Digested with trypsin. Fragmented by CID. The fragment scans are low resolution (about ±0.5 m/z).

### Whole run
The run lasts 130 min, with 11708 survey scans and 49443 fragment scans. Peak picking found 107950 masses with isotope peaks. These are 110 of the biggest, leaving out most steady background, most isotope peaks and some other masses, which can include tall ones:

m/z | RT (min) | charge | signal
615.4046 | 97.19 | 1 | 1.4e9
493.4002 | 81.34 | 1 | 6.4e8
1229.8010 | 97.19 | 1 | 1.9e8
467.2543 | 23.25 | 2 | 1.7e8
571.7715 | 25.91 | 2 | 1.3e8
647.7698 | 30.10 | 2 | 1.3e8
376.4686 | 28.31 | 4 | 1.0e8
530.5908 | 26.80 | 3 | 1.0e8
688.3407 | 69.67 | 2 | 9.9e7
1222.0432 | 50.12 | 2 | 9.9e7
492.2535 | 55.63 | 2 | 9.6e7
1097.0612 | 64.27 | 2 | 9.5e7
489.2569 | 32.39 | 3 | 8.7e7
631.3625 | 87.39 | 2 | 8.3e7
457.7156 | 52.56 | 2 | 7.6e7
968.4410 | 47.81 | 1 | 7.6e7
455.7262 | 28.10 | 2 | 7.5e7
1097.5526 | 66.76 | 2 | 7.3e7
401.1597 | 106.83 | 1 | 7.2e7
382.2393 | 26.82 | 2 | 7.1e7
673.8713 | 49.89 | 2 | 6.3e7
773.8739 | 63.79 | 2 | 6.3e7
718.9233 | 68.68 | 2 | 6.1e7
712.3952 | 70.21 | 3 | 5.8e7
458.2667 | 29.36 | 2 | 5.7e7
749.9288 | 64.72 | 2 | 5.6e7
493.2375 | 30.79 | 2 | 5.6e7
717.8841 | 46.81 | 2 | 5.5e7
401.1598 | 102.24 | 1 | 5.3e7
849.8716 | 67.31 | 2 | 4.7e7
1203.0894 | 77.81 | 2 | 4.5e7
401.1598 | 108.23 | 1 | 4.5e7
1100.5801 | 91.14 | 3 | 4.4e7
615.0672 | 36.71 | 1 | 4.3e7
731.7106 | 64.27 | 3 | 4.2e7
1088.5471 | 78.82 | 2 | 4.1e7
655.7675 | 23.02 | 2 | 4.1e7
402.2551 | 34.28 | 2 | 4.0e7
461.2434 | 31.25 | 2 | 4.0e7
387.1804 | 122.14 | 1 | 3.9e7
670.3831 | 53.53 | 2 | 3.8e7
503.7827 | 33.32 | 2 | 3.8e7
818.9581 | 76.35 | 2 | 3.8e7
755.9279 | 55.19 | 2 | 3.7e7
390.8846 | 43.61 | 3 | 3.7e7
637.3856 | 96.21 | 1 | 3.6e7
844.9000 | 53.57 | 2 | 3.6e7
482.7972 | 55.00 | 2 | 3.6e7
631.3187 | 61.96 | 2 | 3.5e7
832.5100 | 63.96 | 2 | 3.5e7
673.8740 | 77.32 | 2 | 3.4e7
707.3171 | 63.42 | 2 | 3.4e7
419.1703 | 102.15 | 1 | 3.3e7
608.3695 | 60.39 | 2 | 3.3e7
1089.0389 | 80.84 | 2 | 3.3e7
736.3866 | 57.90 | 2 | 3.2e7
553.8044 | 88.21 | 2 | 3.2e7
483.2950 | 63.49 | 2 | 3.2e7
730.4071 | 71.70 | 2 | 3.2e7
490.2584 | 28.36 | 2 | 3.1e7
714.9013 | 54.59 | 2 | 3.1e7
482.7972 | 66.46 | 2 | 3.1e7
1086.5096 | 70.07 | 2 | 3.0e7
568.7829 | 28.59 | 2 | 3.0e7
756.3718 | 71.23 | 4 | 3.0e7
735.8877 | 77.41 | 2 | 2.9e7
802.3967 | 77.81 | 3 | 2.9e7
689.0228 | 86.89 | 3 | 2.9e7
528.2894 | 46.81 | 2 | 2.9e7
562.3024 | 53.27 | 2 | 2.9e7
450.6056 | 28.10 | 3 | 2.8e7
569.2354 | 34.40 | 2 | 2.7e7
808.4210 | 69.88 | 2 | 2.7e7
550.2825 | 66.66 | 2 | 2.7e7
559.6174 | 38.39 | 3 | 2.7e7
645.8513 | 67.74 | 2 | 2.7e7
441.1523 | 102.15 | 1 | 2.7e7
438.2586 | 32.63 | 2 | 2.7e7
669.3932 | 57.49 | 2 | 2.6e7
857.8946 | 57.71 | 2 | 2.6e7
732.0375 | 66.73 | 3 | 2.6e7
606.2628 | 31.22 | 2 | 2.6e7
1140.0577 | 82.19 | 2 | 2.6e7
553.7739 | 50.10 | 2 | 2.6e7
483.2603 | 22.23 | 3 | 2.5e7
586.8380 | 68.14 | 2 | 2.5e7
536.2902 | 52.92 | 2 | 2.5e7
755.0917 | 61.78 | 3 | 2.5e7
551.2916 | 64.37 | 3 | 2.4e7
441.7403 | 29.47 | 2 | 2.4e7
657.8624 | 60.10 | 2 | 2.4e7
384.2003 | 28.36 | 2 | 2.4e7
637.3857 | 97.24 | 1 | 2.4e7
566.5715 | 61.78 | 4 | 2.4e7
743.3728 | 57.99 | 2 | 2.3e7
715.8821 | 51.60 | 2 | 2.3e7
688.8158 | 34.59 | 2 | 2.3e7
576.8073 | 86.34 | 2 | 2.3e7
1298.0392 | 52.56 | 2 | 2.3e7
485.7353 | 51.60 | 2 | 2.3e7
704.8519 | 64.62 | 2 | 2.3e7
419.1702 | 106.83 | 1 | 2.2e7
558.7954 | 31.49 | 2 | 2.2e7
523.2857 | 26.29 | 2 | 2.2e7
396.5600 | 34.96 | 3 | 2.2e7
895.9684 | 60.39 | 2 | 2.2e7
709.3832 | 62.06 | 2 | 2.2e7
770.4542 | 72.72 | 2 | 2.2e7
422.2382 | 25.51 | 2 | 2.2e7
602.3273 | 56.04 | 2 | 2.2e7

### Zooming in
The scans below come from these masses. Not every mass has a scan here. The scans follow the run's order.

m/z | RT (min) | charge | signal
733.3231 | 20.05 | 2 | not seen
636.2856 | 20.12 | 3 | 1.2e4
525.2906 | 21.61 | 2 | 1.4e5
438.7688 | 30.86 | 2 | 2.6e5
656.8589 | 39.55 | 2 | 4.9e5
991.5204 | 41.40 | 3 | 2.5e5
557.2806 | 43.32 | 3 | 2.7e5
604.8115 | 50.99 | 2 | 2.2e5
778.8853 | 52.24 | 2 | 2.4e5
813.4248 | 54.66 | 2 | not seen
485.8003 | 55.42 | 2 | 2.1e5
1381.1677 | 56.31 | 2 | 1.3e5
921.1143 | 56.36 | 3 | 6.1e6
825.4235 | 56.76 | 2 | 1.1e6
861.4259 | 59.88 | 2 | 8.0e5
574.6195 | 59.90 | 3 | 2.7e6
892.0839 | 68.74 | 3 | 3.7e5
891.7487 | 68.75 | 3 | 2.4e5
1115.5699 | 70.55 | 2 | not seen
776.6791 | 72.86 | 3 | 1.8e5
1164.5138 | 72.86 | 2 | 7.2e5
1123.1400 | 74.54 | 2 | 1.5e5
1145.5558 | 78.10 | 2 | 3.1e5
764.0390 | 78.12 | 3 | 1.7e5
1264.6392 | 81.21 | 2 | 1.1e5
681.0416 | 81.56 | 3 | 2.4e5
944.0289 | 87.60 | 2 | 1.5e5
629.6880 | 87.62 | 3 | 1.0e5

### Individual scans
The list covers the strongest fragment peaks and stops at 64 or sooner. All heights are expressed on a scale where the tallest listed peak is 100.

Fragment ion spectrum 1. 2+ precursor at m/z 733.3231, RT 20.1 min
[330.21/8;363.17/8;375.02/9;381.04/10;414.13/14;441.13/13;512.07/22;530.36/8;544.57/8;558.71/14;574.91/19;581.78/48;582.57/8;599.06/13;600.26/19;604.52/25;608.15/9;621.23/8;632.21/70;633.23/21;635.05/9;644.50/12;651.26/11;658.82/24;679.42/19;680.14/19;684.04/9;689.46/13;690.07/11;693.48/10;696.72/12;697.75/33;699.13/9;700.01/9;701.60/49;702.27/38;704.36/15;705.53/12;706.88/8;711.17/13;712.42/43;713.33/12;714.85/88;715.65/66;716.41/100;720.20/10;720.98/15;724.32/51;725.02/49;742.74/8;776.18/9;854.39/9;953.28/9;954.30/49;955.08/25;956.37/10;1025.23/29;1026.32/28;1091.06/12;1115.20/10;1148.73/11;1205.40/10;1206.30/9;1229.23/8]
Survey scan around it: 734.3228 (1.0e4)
Peak labels:
y3 +NNK	375.02
y6 +SEE	720.20
y8 +SF	954.30
y9 +A	1025.23
y10^2 +H	581.78
y11^2 +T	632.21
y12^2 +M	697.75
b4	441.13
b5 +A	512.07
b6 +S	599.06
b11	1205.40
prec-18^2	724.32
prec-17^2	725.02
b11+i	1206.30
Interpretation: AMTHASFSEENNK
Estimated confidence: 99%
Also possible: none

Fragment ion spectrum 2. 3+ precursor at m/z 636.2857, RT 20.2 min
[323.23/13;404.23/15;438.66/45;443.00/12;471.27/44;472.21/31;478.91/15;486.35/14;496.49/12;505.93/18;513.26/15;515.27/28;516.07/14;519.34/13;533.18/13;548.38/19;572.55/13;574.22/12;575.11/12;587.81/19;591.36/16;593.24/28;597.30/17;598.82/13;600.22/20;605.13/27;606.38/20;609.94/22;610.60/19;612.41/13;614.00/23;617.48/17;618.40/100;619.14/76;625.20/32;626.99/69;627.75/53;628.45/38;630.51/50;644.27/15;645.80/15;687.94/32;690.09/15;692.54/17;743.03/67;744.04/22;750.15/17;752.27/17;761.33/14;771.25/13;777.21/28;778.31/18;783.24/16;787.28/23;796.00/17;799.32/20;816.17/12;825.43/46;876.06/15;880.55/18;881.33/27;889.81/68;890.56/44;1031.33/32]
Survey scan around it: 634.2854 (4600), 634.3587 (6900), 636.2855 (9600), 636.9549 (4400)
Peak labels:
y3 +KEK	404.23
y4 +E	533.18
y6 +DE	777.21
y7^2 +V	438.66
y8^2 +D	496.49
y14^2	825.43
y15^2 +E	889.81
b7	787.28
b9 +ED	1031.33
b12^2 +VDE	687.94
y5-18	644.27
b14^2 or y14-18^2	816.17
prec-18^3	630.51
y6+i	778.31
Interpretation: KEEEGDVEDVDEEKEK
Estimated confidence: 99%
Also possible: none

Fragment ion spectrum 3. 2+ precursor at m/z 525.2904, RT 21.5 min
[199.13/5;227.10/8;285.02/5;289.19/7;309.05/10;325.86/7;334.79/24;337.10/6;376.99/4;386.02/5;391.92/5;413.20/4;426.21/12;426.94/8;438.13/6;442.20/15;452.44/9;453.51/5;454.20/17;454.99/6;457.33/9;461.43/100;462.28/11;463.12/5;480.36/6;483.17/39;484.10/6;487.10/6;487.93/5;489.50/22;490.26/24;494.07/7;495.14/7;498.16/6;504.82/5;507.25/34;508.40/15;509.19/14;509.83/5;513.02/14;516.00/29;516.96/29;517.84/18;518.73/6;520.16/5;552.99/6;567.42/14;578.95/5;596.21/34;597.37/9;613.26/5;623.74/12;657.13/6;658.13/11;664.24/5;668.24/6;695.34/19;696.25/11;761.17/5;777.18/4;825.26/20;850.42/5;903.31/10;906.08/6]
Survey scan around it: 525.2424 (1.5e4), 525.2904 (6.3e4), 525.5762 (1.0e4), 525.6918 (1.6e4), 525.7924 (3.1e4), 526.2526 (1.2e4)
Peak labels:
y3 +AAK	289.19
y4 +H	426.21
y5 +G	483.17
y6 +L	596.21
y7 +V	695.34
y9^2 +PE	461.43
b5	454.20
b10	903.31
b4-18	337.10
y5+i	484.10
y6+i	597.37
y7+i	696.25
Interpretation: AGPEVLGHAAK
Estimated confidence: 99%
Also possible: none

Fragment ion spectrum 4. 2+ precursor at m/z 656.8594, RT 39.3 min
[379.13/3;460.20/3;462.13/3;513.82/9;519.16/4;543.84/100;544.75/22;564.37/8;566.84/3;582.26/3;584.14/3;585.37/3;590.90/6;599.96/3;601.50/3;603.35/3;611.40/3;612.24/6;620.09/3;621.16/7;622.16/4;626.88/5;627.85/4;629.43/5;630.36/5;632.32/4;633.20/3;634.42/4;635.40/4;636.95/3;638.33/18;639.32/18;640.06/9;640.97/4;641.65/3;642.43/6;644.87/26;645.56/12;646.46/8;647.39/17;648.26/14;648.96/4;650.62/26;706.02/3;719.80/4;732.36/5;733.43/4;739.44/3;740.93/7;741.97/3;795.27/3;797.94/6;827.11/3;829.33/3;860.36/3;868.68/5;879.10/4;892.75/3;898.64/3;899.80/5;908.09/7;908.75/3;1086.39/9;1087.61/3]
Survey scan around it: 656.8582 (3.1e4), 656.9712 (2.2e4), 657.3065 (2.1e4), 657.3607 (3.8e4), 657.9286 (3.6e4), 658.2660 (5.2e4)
Peak labels:
y4	462.13
y5 +G	519.16
y6 +Q	647.39
y8 +NV	860.36
y10 +PE	1086.39
y10^2	543.84
a6	638.33
Interpretation: ILPENVQGDLSK
Estimated confidence: 85%
Also possible: none

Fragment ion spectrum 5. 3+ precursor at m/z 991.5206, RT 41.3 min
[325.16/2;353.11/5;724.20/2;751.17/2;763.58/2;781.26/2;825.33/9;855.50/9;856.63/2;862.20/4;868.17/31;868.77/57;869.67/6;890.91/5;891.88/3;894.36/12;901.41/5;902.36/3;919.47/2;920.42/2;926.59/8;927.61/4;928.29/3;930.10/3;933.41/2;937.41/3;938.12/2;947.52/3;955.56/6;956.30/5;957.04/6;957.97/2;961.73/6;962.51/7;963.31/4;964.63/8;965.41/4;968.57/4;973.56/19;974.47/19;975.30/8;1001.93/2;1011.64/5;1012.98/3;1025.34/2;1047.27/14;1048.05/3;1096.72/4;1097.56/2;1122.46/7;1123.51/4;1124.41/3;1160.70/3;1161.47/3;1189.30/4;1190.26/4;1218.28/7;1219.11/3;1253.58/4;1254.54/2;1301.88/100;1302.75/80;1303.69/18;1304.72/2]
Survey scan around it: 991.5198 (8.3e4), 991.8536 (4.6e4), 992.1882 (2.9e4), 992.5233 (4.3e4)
Peak labels:
y20^2	855.50
y21^2 +A	890.91
y22^2 +A	926.59
y24^2 +VA	1011.64
y25^2 +A	1047.27
y26^2 +V	1096.72
y28^2 +GA	1160.70
y29^2 +G	1189.30
y32^2 +PAG	1301.88
y32^3	868.17
Interpretation: LASVPAGGGAVAVAAAPAGGGAAAGGAAAEPAKEEK
Estimated confidence: 90%
Also possible: none

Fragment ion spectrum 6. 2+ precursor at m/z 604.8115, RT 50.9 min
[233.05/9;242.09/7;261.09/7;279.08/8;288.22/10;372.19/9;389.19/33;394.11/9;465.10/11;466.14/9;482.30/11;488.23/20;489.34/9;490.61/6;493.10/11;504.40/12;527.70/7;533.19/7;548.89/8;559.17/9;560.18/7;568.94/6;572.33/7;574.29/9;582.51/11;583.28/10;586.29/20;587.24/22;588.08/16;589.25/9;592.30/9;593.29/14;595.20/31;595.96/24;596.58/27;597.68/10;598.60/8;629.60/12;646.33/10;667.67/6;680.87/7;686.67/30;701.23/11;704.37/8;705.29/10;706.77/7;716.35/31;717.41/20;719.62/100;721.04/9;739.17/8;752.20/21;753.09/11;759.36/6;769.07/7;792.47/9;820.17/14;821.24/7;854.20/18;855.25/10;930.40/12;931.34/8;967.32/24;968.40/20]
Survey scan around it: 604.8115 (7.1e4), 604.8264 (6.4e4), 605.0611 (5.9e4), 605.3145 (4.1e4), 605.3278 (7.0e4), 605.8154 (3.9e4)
Peak labels:
y2 +IR	288.22
y3 +T	389.19
y4 +V	488.23
y6 +DL	716.35
y8 +DV	930.40
b2 +YD	279.08
b3 +D	394.11
b4 +V	493.10
y3-17	372.19
b2-18	261.09
a4	465.10
y8+i	931.34
Interpretation: YDDVDLVTIR
Estimated confidence: 99%
Also possible: none

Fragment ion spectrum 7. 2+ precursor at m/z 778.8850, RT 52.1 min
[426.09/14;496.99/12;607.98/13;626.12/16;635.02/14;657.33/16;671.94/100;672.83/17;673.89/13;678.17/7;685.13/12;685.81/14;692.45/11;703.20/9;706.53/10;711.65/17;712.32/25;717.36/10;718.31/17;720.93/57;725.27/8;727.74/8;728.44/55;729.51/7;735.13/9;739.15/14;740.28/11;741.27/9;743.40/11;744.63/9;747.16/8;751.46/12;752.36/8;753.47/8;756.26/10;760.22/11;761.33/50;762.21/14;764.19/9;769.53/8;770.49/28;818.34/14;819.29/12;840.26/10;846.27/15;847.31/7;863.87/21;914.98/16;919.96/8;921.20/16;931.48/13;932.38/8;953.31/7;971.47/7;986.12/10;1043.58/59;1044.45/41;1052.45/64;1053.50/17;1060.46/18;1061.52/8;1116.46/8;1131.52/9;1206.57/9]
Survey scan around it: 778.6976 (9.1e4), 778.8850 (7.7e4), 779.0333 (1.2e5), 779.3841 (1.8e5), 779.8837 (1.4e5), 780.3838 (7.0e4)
Peak labels:
y6	717.36
y7 +T	818.34
y8 +L	931.48
y9 +E	1060.46
y10 +A	1131.52
y12^2 +DH	692.45
b3 +(ac)-MDH	426.09
b4 +A	496.99
b5 +E	626.12
b6 +L	739.15
b7 +T	840.26
y8+i	932.38
y9+i	1061.52
Interpretation: (ac)-MDHAELTTEQVLK
Estimated confidence: 99%
Also possible: none

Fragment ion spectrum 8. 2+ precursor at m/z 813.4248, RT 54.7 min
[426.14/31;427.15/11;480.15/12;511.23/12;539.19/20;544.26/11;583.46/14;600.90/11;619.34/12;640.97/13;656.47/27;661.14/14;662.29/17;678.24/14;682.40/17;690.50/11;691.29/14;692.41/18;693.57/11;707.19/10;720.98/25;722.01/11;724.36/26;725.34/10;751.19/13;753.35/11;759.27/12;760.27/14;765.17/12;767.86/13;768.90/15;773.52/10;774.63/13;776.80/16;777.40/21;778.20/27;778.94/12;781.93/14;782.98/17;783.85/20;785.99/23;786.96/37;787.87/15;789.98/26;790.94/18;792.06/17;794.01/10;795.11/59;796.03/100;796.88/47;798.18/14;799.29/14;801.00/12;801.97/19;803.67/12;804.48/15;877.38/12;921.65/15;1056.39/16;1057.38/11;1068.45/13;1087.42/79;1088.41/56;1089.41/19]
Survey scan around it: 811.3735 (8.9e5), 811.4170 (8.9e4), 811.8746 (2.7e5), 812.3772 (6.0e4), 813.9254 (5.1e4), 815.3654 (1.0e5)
Peak labels:
y6	661.14
y8 +SE	877.38
y10 +PL	1087.42
y11^2 +L	600.90
y12^2 +Y	682.40
b3 +VYY	426.14
b4 +L	539.19
a4	511.23
prec-18^2	804.48
b3+i	427.15
y10+i	1088.41
Interpretation: VYYLPLSEEQVSAK
Estimated confidence: 90%
Also possible: none

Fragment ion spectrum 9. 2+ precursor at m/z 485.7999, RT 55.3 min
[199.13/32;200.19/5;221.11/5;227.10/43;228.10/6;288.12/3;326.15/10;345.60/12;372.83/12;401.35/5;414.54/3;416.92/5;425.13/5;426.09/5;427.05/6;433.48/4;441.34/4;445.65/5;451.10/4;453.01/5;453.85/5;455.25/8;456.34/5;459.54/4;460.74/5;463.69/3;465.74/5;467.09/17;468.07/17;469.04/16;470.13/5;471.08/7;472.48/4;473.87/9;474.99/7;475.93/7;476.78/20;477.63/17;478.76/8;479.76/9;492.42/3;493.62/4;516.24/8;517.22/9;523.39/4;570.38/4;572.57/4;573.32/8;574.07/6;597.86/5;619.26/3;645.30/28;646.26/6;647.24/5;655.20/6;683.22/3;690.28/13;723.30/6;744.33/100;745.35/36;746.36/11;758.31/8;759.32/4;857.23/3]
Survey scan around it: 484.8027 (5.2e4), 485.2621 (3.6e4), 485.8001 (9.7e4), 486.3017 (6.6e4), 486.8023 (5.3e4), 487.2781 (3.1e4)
Peak labels:
y2 +IR	288.12
y3 +I	401.35
y4 +D	516.24
y5 +E	645.30
y6 +V	744.33
y6^2	372.83
b2 +IL	227.10
b3 +V	326.15
b4 +E	455.25
b5 +D	570.38
a2	199.13
prec-18^2	476.78
y5+i	646.26
y6+i	745.35
Interpretation: ILVEDIIR
Estimated confidence: 95%
Also possible: none

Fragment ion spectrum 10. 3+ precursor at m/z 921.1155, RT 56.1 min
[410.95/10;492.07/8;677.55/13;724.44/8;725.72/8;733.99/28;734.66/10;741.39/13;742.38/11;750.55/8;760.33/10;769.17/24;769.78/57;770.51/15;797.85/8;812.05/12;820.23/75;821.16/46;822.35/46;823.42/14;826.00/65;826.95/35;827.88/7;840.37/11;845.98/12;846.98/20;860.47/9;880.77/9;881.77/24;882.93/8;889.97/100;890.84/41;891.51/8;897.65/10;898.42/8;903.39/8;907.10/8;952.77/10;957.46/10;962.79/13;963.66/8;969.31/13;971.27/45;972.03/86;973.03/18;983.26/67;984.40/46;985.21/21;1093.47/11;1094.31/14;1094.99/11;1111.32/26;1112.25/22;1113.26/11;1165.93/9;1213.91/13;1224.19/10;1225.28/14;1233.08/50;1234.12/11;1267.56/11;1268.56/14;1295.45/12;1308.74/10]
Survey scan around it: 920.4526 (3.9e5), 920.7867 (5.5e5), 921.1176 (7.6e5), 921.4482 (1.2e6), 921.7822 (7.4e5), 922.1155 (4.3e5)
Peak labels:
y6	820.23
y7 +Y	983.26
y8 +Q	1111.32
y10 +AI	1295.45
y20^2	1233.08
b10	1093.47
b13^2 +PLY	733.99
b14^2 +A	769.78
b15^2 +I	826.00
b16^2 +Q	889.97
b17^2 +Y	971.27
b21^2	1213.91
y8-17	1094.31
b14-18^2	760.33
b5 or y7^2	492.07
y6+i	821.16
y7+i	984.40
y8+i	1112.25
Interpretation: SPLPPTRPSC(cam)PLYAIQYPC(cam)EVC(cam)R
Estimated confidence: 90%
Also possible: none

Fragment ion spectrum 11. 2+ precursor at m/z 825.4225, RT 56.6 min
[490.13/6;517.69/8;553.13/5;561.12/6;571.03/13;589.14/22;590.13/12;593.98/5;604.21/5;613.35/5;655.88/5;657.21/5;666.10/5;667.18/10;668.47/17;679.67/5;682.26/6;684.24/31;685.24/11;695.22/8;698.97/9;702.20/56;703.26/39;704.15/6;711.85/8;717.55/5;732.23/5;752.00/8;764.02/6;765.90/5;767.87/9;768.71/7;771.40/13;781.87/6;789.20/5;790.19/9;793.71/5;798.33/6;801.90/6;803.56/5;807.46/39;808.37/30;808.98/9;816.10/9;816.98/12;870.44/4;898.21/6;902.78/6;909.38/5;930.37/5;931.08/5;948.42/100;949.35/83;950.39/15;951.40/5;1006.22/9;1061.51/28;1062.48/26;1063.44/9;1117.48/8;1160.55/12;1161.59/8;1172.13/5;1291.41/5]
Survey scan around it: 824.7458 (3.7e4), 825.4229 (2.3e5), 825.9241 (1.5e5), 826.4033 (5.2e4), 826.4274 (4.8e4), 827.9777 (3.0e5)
Peak labels:
y9	948.42
y10 +L	1061.51
y11 +V	1160.55
y15^2	767.87
b5	490.13
b6 +V	589.14
b7 +L	702.20
y9-18	930.37
b7-18	684.24
a6	561.12
b7-18+i	685.24
y11+i	1161.59
Interpretation: DASSEVLPVNYSGLAK
Estimated confidence: 90%
Also possible: none

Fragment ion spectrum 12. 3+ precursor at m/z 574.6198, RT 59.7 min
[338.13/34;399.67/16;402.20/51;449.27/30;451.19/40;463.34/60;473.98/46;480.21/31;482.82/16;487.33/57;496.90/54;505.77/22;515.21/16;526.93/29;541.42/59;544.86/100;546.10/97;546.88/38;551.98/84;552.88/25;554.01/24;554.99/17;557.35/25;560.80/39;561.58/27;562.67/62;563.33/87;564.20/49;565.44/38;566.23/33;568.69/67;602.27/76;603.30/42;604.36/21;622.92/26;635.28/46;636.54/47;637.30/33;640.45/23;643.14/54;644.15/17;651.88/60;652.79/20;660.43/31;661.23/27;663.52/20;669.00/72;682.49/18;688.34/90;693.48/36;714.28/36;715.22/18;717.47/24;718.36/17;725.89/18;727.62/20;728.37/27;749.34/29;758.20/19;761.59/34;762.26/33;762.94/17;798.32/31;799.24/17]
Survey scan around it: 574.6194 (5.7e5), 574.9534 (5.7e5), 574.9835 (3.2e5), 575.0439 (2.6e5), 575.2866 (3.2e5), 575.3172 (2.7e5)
Peak labels:
y3 +INR	402.20
y4 +L	515.21
y6 +FS	749.34
y8^2 +NT	482.82
y13^2	727.62
b7	758.20
b9^2 +NT	487.33
b13^2	717.47
y10^2 or b10^2	560.80
y5 or b5	602.27
prec-18^3	568.69
Interpretation: HMEGFGVNTFSLINR
Estimated confidence: 99%
Also possible: none

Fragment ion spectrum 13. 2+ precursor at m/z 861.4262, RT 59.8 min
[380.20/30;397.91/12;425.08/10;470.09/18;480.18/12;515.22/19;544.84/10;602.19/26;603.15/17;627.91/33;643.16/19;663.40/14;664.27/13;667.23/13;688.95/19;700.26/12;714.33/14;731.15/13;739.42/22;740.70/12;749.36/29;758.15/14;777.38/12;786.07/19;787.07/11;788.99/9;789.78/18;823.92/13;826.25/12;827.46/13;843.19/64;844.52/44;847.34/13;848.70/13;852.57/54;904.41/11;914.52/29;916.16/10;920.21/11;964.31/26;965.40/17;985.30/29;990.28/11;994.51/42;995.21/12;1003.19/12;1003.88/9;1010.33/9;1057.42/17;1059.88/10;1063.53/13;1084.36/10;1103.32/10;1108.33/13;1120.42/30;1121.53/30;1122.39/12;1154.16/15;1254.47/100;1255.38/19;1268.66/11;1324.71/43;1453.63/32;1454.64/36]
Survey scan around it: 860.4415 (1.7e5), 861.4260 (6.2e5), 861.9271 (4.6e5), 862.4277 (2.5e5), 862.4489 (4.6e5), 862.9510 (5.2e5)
Same neutral mass as scan 12, at another charge and at about the same time. Recurring here: scan 12's b7, y4 and y6.
Peak labels:
y4	515.22
y6 +FS	749.36
y8 +NT	964.31
y9 +V	1063.53
y12 +GFG	1324.71
y13 +E	1453.63
b3 +HME	397.91
b7	758.15
b10-17	1103.32
b5 or y5	602.19
y10 or b10	1120.42
prec-18^2	852.57
y8+i	965.40
y13+i	1454.64
Interpretation: HMEGFGVNTFSLINR
Estimated confidence: 99%
Also possible: none

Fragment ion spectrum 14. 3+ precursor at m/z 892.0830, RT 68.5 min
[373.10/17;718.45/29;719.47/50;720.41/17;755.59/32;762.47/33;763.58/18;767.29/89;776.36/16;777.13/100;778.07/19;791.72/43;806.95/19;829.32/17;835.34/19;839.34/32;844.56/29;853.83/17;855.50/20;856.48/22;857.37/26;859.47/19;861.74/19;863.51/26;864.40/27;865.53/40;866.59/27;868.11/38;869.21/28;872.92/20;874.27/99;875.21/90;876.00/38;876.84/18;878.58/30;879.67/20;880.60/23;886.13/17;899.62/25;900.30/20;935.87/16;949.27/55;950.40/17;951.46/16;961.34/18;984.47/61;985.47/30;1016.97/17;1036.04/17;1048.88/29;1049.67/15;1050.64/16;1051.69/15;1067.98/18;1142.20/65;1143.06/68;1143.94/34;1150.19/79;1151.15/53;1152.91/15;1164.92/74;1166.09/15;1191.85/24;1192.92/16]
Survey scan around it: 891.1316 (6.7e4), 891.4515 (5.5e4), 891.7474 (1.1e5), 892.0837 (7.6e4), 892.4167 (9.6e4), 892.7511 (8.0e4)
Peak labels:
y3 +PEK	373.10
y12^2	719.47
y13^2 +S	762.47
y16^2 +ADS	899.62
y17^2 +V	949.27
y18^2 +A	984.47
y19^2 +E	1048.88
y20^2 +W	1142.20
y21^2 +V	1191.85
b6	777.13
b6+i	778.07
Interpretation: QYVWEAVADSSSYAIREETDPEK via the M+1 peak
Estimated confidence: 99%
Also possible: none

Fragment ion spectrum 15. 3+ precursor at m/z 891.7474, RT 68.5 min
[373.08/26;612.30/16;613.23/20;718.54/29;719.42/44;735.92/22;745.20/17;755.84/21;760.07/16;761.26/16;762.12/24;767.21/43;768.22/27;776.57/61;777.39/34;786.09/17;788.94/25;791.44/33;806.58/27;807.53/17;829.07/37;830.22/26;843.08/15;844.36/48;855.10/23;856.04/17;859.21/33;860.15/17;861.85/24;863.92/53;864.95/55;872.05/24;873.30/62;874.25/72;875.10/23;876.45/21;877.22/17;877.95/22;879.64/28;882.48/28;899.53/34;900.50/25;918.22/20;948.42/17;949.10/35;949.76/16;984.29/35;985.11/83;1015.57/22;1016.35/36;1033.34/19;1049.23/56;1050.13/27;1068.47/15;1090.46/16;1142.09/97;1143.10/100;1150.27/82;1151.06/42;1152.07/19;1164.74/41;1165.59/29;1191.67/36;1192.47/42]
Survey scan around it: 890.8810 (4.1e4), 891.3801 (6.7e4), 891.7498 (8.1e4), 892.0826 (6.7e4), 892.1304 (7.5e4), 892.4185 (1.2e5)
Peak labels:
y3 +PEK	373.08
y6 +ETD	718.54
y12^2	719.42
y14^2 +SS	806.58
y15^2 +D	863.92
y16^2 +A	899.53
y17^2 +V	949.10
y18^2 +A	984.29
y19^2 +E	1049.23
y20^2 +W	1142.09
y21^2 +V	1191.67
b7	876.45
Interpretation: QYVWEAVADSSSYAIREETDPEK
Estimated confidence: 99%
Also possible: none

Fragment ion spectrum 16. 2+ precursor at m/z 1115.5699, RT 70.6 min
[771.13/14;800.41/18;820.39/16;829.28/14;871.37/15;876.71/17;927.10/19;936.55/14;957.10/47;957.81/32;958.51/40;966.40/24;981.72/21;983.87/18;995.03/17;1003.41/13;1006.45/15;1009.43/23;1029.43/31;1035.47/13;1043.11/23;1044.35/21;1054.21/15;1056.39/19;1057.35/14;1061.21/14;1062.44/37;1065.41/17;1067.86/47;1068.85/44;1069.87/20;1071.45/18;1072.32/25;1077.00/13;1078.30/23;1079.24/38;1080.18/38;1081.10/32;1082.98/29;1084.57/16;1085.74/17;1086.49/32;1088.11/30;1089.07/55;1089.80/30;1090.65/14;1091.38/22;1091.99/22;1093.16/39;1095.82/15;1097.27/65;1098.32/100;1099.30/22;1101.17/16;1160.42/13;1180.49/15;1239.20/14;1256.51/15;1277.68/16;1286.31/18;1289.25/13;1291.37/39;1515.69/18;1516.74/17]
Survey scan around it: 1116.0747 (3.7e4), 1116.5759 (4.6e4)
Peak labels:
y7	800.41
y8 +A	871.37
y9 +S	958.51
y10 +A	1029.43
y14	1515.69
y18^2	1009.43
b7	829.28
b9 +DQ	1072.32
b9-18	1054.21
y14+i	1516.74
Interpretation: VLNC(cam)EVNDQEASAQLLSLVK
Estimated confidence: 90%
Also possible: none

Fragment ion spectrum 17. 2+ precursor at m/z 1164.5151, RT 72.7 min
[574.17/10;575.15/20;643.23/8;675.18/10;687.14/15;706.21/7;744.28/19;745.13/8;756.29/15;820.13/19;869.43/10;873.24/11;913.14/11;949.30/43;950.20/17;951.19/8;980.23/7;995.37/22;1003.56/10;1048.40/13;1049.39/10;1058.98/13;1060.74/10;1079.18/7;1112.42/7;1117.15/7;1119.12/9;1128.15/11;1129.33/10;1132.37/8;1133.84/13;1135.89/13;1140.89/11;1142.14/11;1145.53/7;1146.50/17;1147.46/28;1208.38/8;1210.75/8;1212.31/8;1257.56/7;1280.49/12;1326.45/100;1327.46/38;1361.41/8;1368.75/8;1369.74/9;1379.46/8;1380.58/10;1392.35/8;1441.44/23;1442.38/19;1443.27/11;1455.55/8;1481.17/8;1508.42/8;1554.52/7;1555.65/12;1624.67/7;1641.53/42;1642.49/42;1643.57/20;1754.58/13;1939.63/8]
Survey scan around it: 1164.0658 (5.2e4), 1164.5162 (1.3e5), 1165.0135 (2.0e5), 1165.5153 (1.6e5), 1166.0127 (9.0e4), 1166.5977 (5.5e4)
Peak labels:
y5	575.15
y6 +M	706.21
y7 +N	820.13
y8 +E	949.30
y9 +V	1048.40
y11 +DY	1326.45
y12 +D	1441.44
y13 +L	1554.52
y14 +S	1641.53
y15 +I	1754.58
b5	574.17
b6 +I	687.14
b11	1280.49
b12 +V	1379.46
b13 +E	1508.42
b17	1939.63
y14-17	1624.67
b7-18	756.29
b12-18	1361.41
y8+i	950.20
y9+i	1049.39
y11+i	1327.46
y12+i	1442.38
y14+i	1642.49
Interpretation: SDEELISLDDYVENMGENQK
Estimated confidence: 98%
Also possible: none

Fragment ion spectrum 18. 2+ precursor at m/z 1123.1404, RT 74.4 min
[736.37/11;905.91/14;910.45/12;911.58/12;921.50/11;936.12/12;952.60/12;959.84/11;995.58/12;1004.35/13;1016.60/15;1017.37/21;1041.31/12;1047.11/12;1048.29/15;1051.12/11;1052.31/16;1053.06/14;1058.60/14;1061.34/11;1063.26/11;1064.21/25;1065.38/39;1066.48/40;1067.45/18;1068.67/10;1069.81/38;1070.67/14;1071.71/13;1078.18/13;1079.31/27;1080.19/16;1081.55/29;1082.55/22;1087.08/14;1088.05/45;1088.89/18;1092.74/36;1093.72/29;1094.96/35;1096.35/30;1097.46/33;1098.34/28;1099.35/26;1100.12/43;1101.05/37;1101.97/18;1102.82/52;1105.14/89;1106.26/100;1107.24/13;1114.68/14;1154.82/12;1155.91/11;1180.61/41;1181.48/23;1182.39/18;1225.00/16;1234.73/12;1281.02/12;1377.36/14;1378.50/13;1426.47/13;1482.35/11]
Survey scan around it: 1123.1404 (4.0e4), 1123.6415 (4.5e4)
Peak labels:
y10	1180.61
y18^2	995.58
b10	1065.38
y9-17	1016.60
y10+i	1181.48
Interpretation: RVPIIVTGNDFSTLYAPLIR
Estimated confidence: 35%
Also possible: RVPLIVTGNDFSTLYAPLIR (confidence 5%)
The sequence fits with Ile and with Leu.

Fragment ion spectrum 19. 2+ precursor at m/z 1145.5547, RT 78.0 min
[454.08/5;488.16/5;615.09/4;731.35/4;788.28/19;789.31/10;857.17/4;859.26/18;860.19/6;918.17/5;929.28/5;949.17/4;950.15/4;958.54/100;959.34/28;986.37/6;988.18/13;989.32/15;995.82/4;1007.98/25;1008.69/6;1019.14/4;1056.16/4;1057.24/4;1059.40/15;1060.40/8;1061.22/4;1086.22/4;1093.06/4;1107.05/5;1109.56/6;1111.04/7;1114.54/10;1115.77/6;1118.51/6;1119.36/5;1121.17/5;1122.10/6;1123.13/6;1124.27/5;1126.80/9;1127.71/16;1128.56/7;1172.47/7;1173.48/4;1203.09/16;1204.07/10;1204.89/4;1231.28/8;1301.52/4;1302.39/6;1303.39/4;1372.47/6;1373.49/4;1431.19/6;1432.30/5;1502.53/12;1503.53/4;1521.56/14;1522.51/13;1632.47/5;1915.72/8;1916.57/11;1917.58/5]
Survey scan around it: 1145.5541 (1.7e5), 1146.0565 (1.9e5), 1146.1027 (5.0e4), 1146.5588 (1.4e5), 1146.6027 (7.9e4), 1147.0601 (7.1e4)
Peak labels:
y4	488.16
y7 +GAD	731.35
y8 +G	788.28
y9 +A	859.26
y10 +E	988.18
y11 +A	1059.40
y12 +I	1172.47
y13 +E	1301.52
y14 +A	1372.47
y19	1915.72
y19^2	958.54
y20^2 +V	1007.98
b8	918.17
b9 +A	989.32
b12 +EIA	1302.39
b14 +EA	1502.53
b4-18	454.08
y9+i	860.19
y11+i	1060.40
y12+i	1173.48
b12+i	1303.39
y14+i	1373.49
b14+i	1503.53
y19+i	1916.57
Interpretation: FQVPGEMEAEIAEAGGADSLLR
Estimated confidence: 99%
Also possible: none

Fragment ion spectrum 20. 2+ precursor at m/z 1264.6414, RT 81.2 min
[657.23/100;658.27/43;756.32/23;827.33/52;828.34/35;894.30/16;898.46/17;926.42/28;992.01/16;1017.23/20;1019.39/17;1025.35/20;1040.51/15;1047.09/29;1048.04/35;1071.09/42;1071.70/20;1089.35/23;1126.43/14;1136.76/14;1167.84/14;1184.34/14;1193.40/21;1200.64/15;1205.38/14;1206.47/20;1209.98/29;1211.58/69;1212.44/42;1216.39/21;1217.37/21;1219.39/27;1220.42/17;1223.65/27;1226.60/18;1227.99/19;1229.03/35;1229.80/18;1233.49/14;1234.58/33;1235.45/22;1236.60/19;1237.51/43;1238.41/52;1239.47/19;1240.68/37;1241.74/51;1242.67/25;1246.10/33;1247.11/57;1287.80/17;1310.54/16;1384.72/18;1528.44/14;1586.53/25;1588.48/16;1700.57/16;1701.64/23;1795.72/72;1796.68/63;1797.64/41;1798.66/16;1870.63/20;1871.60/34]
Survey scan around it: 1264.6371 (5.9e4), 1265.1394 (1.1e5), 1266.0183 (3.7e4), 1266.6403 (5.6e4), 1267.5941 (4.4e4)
Peak labels:
y7	657.23
y8 +V	756.32
y9 +A	827.33
y10 +V	926.42
y11 +V	1025.35
y13 +GE	1211.58
y14 +V	1310.54
y19	1795.72
y19^2	898.46
y22^2 +PFT	1071.09
y23^2 +M	1136.76
y25^2 +PS	1229.03
b10	1017.23
b12 +EA	1217.37
b17	1700.57
y7+i	658.27
y9+i	828.34
y13+i	1212.44
y19+i	1796.68
Interpretation: APSMPFTPGMEAVGEVVAVGPGLTGR via the M+1 peak
Estimated confidence: 90%
Also possible: none

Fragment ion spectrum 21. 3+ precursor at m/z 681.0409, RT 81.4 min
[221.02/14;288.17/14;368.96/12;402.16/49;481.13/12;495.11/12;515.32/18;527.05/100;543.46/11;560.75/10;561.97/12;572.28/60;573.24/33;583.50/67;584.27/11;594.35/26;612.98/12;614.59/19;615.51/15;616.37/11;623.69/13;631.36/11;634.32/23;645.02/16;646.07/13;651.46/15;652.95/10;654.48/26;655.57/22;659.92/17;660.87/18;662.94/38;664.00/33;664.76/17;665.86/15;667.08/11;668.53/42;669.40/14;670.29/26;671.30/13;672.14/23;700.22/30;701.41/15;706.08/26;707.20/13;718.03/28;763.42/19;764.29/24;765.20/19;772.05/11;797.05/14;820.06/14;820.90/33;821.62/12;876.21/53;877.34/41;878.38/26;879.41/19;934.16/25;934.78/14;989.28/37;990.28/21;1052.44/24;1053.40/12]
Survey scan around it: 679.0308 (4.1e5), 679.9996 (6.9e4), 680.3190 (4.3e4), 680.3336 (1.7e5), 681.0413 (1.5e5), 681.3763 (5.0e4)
Peak labels:
y2 +IR	288.17
y3 +N	402.16
y4 +I	515.32
y5 +G	572.28
y6 +Q	700.22
y10	1052.44
y10^2	527.05
y11^2 +L	583.50
y13^2 +GL	668.53
y14^2 +V	718.03
y16^2 +SA	797.05
b7	706.08
b9 +GL	876.21
b10 +L	989.28
b10^2	495.11
b13^2 +PAA	614.59
b17^2	820.90
b19^2 +NI	934.16
y6+i	701.41
b7+i	707.20
b10+i	990.28
y10+i	1053.40
Interpretation: TSEMSAVGLLPAALQGINIR
Estimated confidence: 99%
Also possible: none

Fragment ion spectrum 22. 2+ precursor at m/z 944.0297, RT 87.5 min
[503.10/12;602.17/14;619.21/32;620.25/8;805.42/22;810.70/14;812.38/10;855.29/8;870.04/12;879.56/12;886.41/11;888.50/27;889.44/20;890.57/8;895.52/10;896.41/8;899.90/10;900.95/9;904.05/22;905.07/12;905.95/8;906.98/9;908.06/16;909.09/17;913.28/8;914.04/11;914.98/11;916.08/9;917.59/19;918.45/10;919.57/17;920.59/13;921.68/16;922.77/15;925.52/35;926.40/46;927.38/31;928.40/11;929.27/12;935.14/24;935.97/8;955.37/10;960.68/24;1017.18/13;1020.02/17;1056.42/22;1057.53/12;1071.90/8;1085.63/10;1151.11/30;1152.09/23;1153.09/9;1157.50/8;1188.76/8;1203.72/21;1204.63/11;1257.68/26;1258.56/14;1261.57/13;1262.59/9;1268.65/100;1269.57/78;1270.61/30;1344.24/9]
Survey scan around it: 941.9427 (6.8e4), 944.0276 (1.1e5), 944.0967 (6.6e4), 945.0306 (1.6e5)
Peak labels:
y8	886.41
y12	1268.65
b5	619.21
b8 +PAT	888.50
b4-17	503.10
b5-17	602.17
prec-18^2	935.14
b5+i	620.25
b8+i	889.44
y12+i	1269.57
Interpretation: QLDYVPATIVALEEVVK
Estimated confidence: 90%
Also possible: none

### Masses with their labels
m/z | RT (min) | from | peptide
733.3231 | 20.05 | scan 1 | AMTHASFSEENNK
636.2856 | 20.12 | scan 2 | KEEEGDVEDVDEEKEK
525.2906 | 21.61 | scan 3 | AGPEVLGHAAK
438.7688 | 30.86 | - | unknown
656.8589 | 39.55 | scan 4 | ILPENVQGDLSK
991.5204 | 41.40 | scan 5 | LASVPAGGGAVAVAAAPAGGGAAAGGAAAEPAKEEK
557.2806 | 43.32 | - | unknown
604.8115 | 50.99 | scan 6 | YDDVDLVTIR
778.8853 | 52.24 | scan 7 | (ac)-MDHAELTTEQVLK
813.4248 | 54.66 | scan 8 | VYYLPLSEEQVSAK
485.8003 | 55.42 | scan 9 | ILVEDIIR
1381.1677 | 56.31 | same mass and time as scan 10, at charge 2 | SPLPPTRPSC(cam)PLYAIQYPC(cam)EVC(cam)R
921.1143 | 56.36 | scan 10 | SPLPPTRPSC(cam)PLYAIQYPC(cam)EVC(cam)R
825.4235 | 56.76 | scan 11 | DASSEVLPVNYSGLAK
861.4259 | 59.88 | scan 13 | HMEGFGVNTFSLINR
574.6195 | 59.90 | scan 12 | HMEGFGVNTFSLINR
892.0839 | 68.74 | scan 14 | QYVWEAVADSSSYAIREETDPEK via the M+1 peak
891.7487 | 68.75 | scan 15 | QYVWEAVADSSSYAIREETDPEK
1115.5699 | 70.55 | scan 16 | VLNC(cam)EVNDQEASAQLLSLVK
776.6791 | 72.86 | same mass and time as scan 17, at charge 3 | SDEELISLDDYVENMGENQK
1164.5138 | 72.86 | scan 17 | SDEELISLDDYVENMGENQK
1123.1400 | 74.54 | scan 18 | RVPIIVTGNDFSTLYAPLIR (only a guess)
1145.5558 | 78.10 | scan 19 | FQVPGEMEAEIAEAGGADSLLR
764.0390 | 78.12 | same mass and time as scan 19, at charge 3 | FQVPGEMEAEIAEAGGADSLLR
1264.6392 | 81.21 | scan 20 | APSMPFTPGMEAVGEVVAVGPGLTGR via the M+1 peak
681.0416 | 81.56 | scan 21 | TSEMSAVGLLPAALQGINIR
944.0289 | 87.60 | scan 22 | QLDYVPATIVALEEVVK
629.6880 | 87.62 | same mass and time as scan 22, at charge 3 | QLDYVPATIVALEEVVK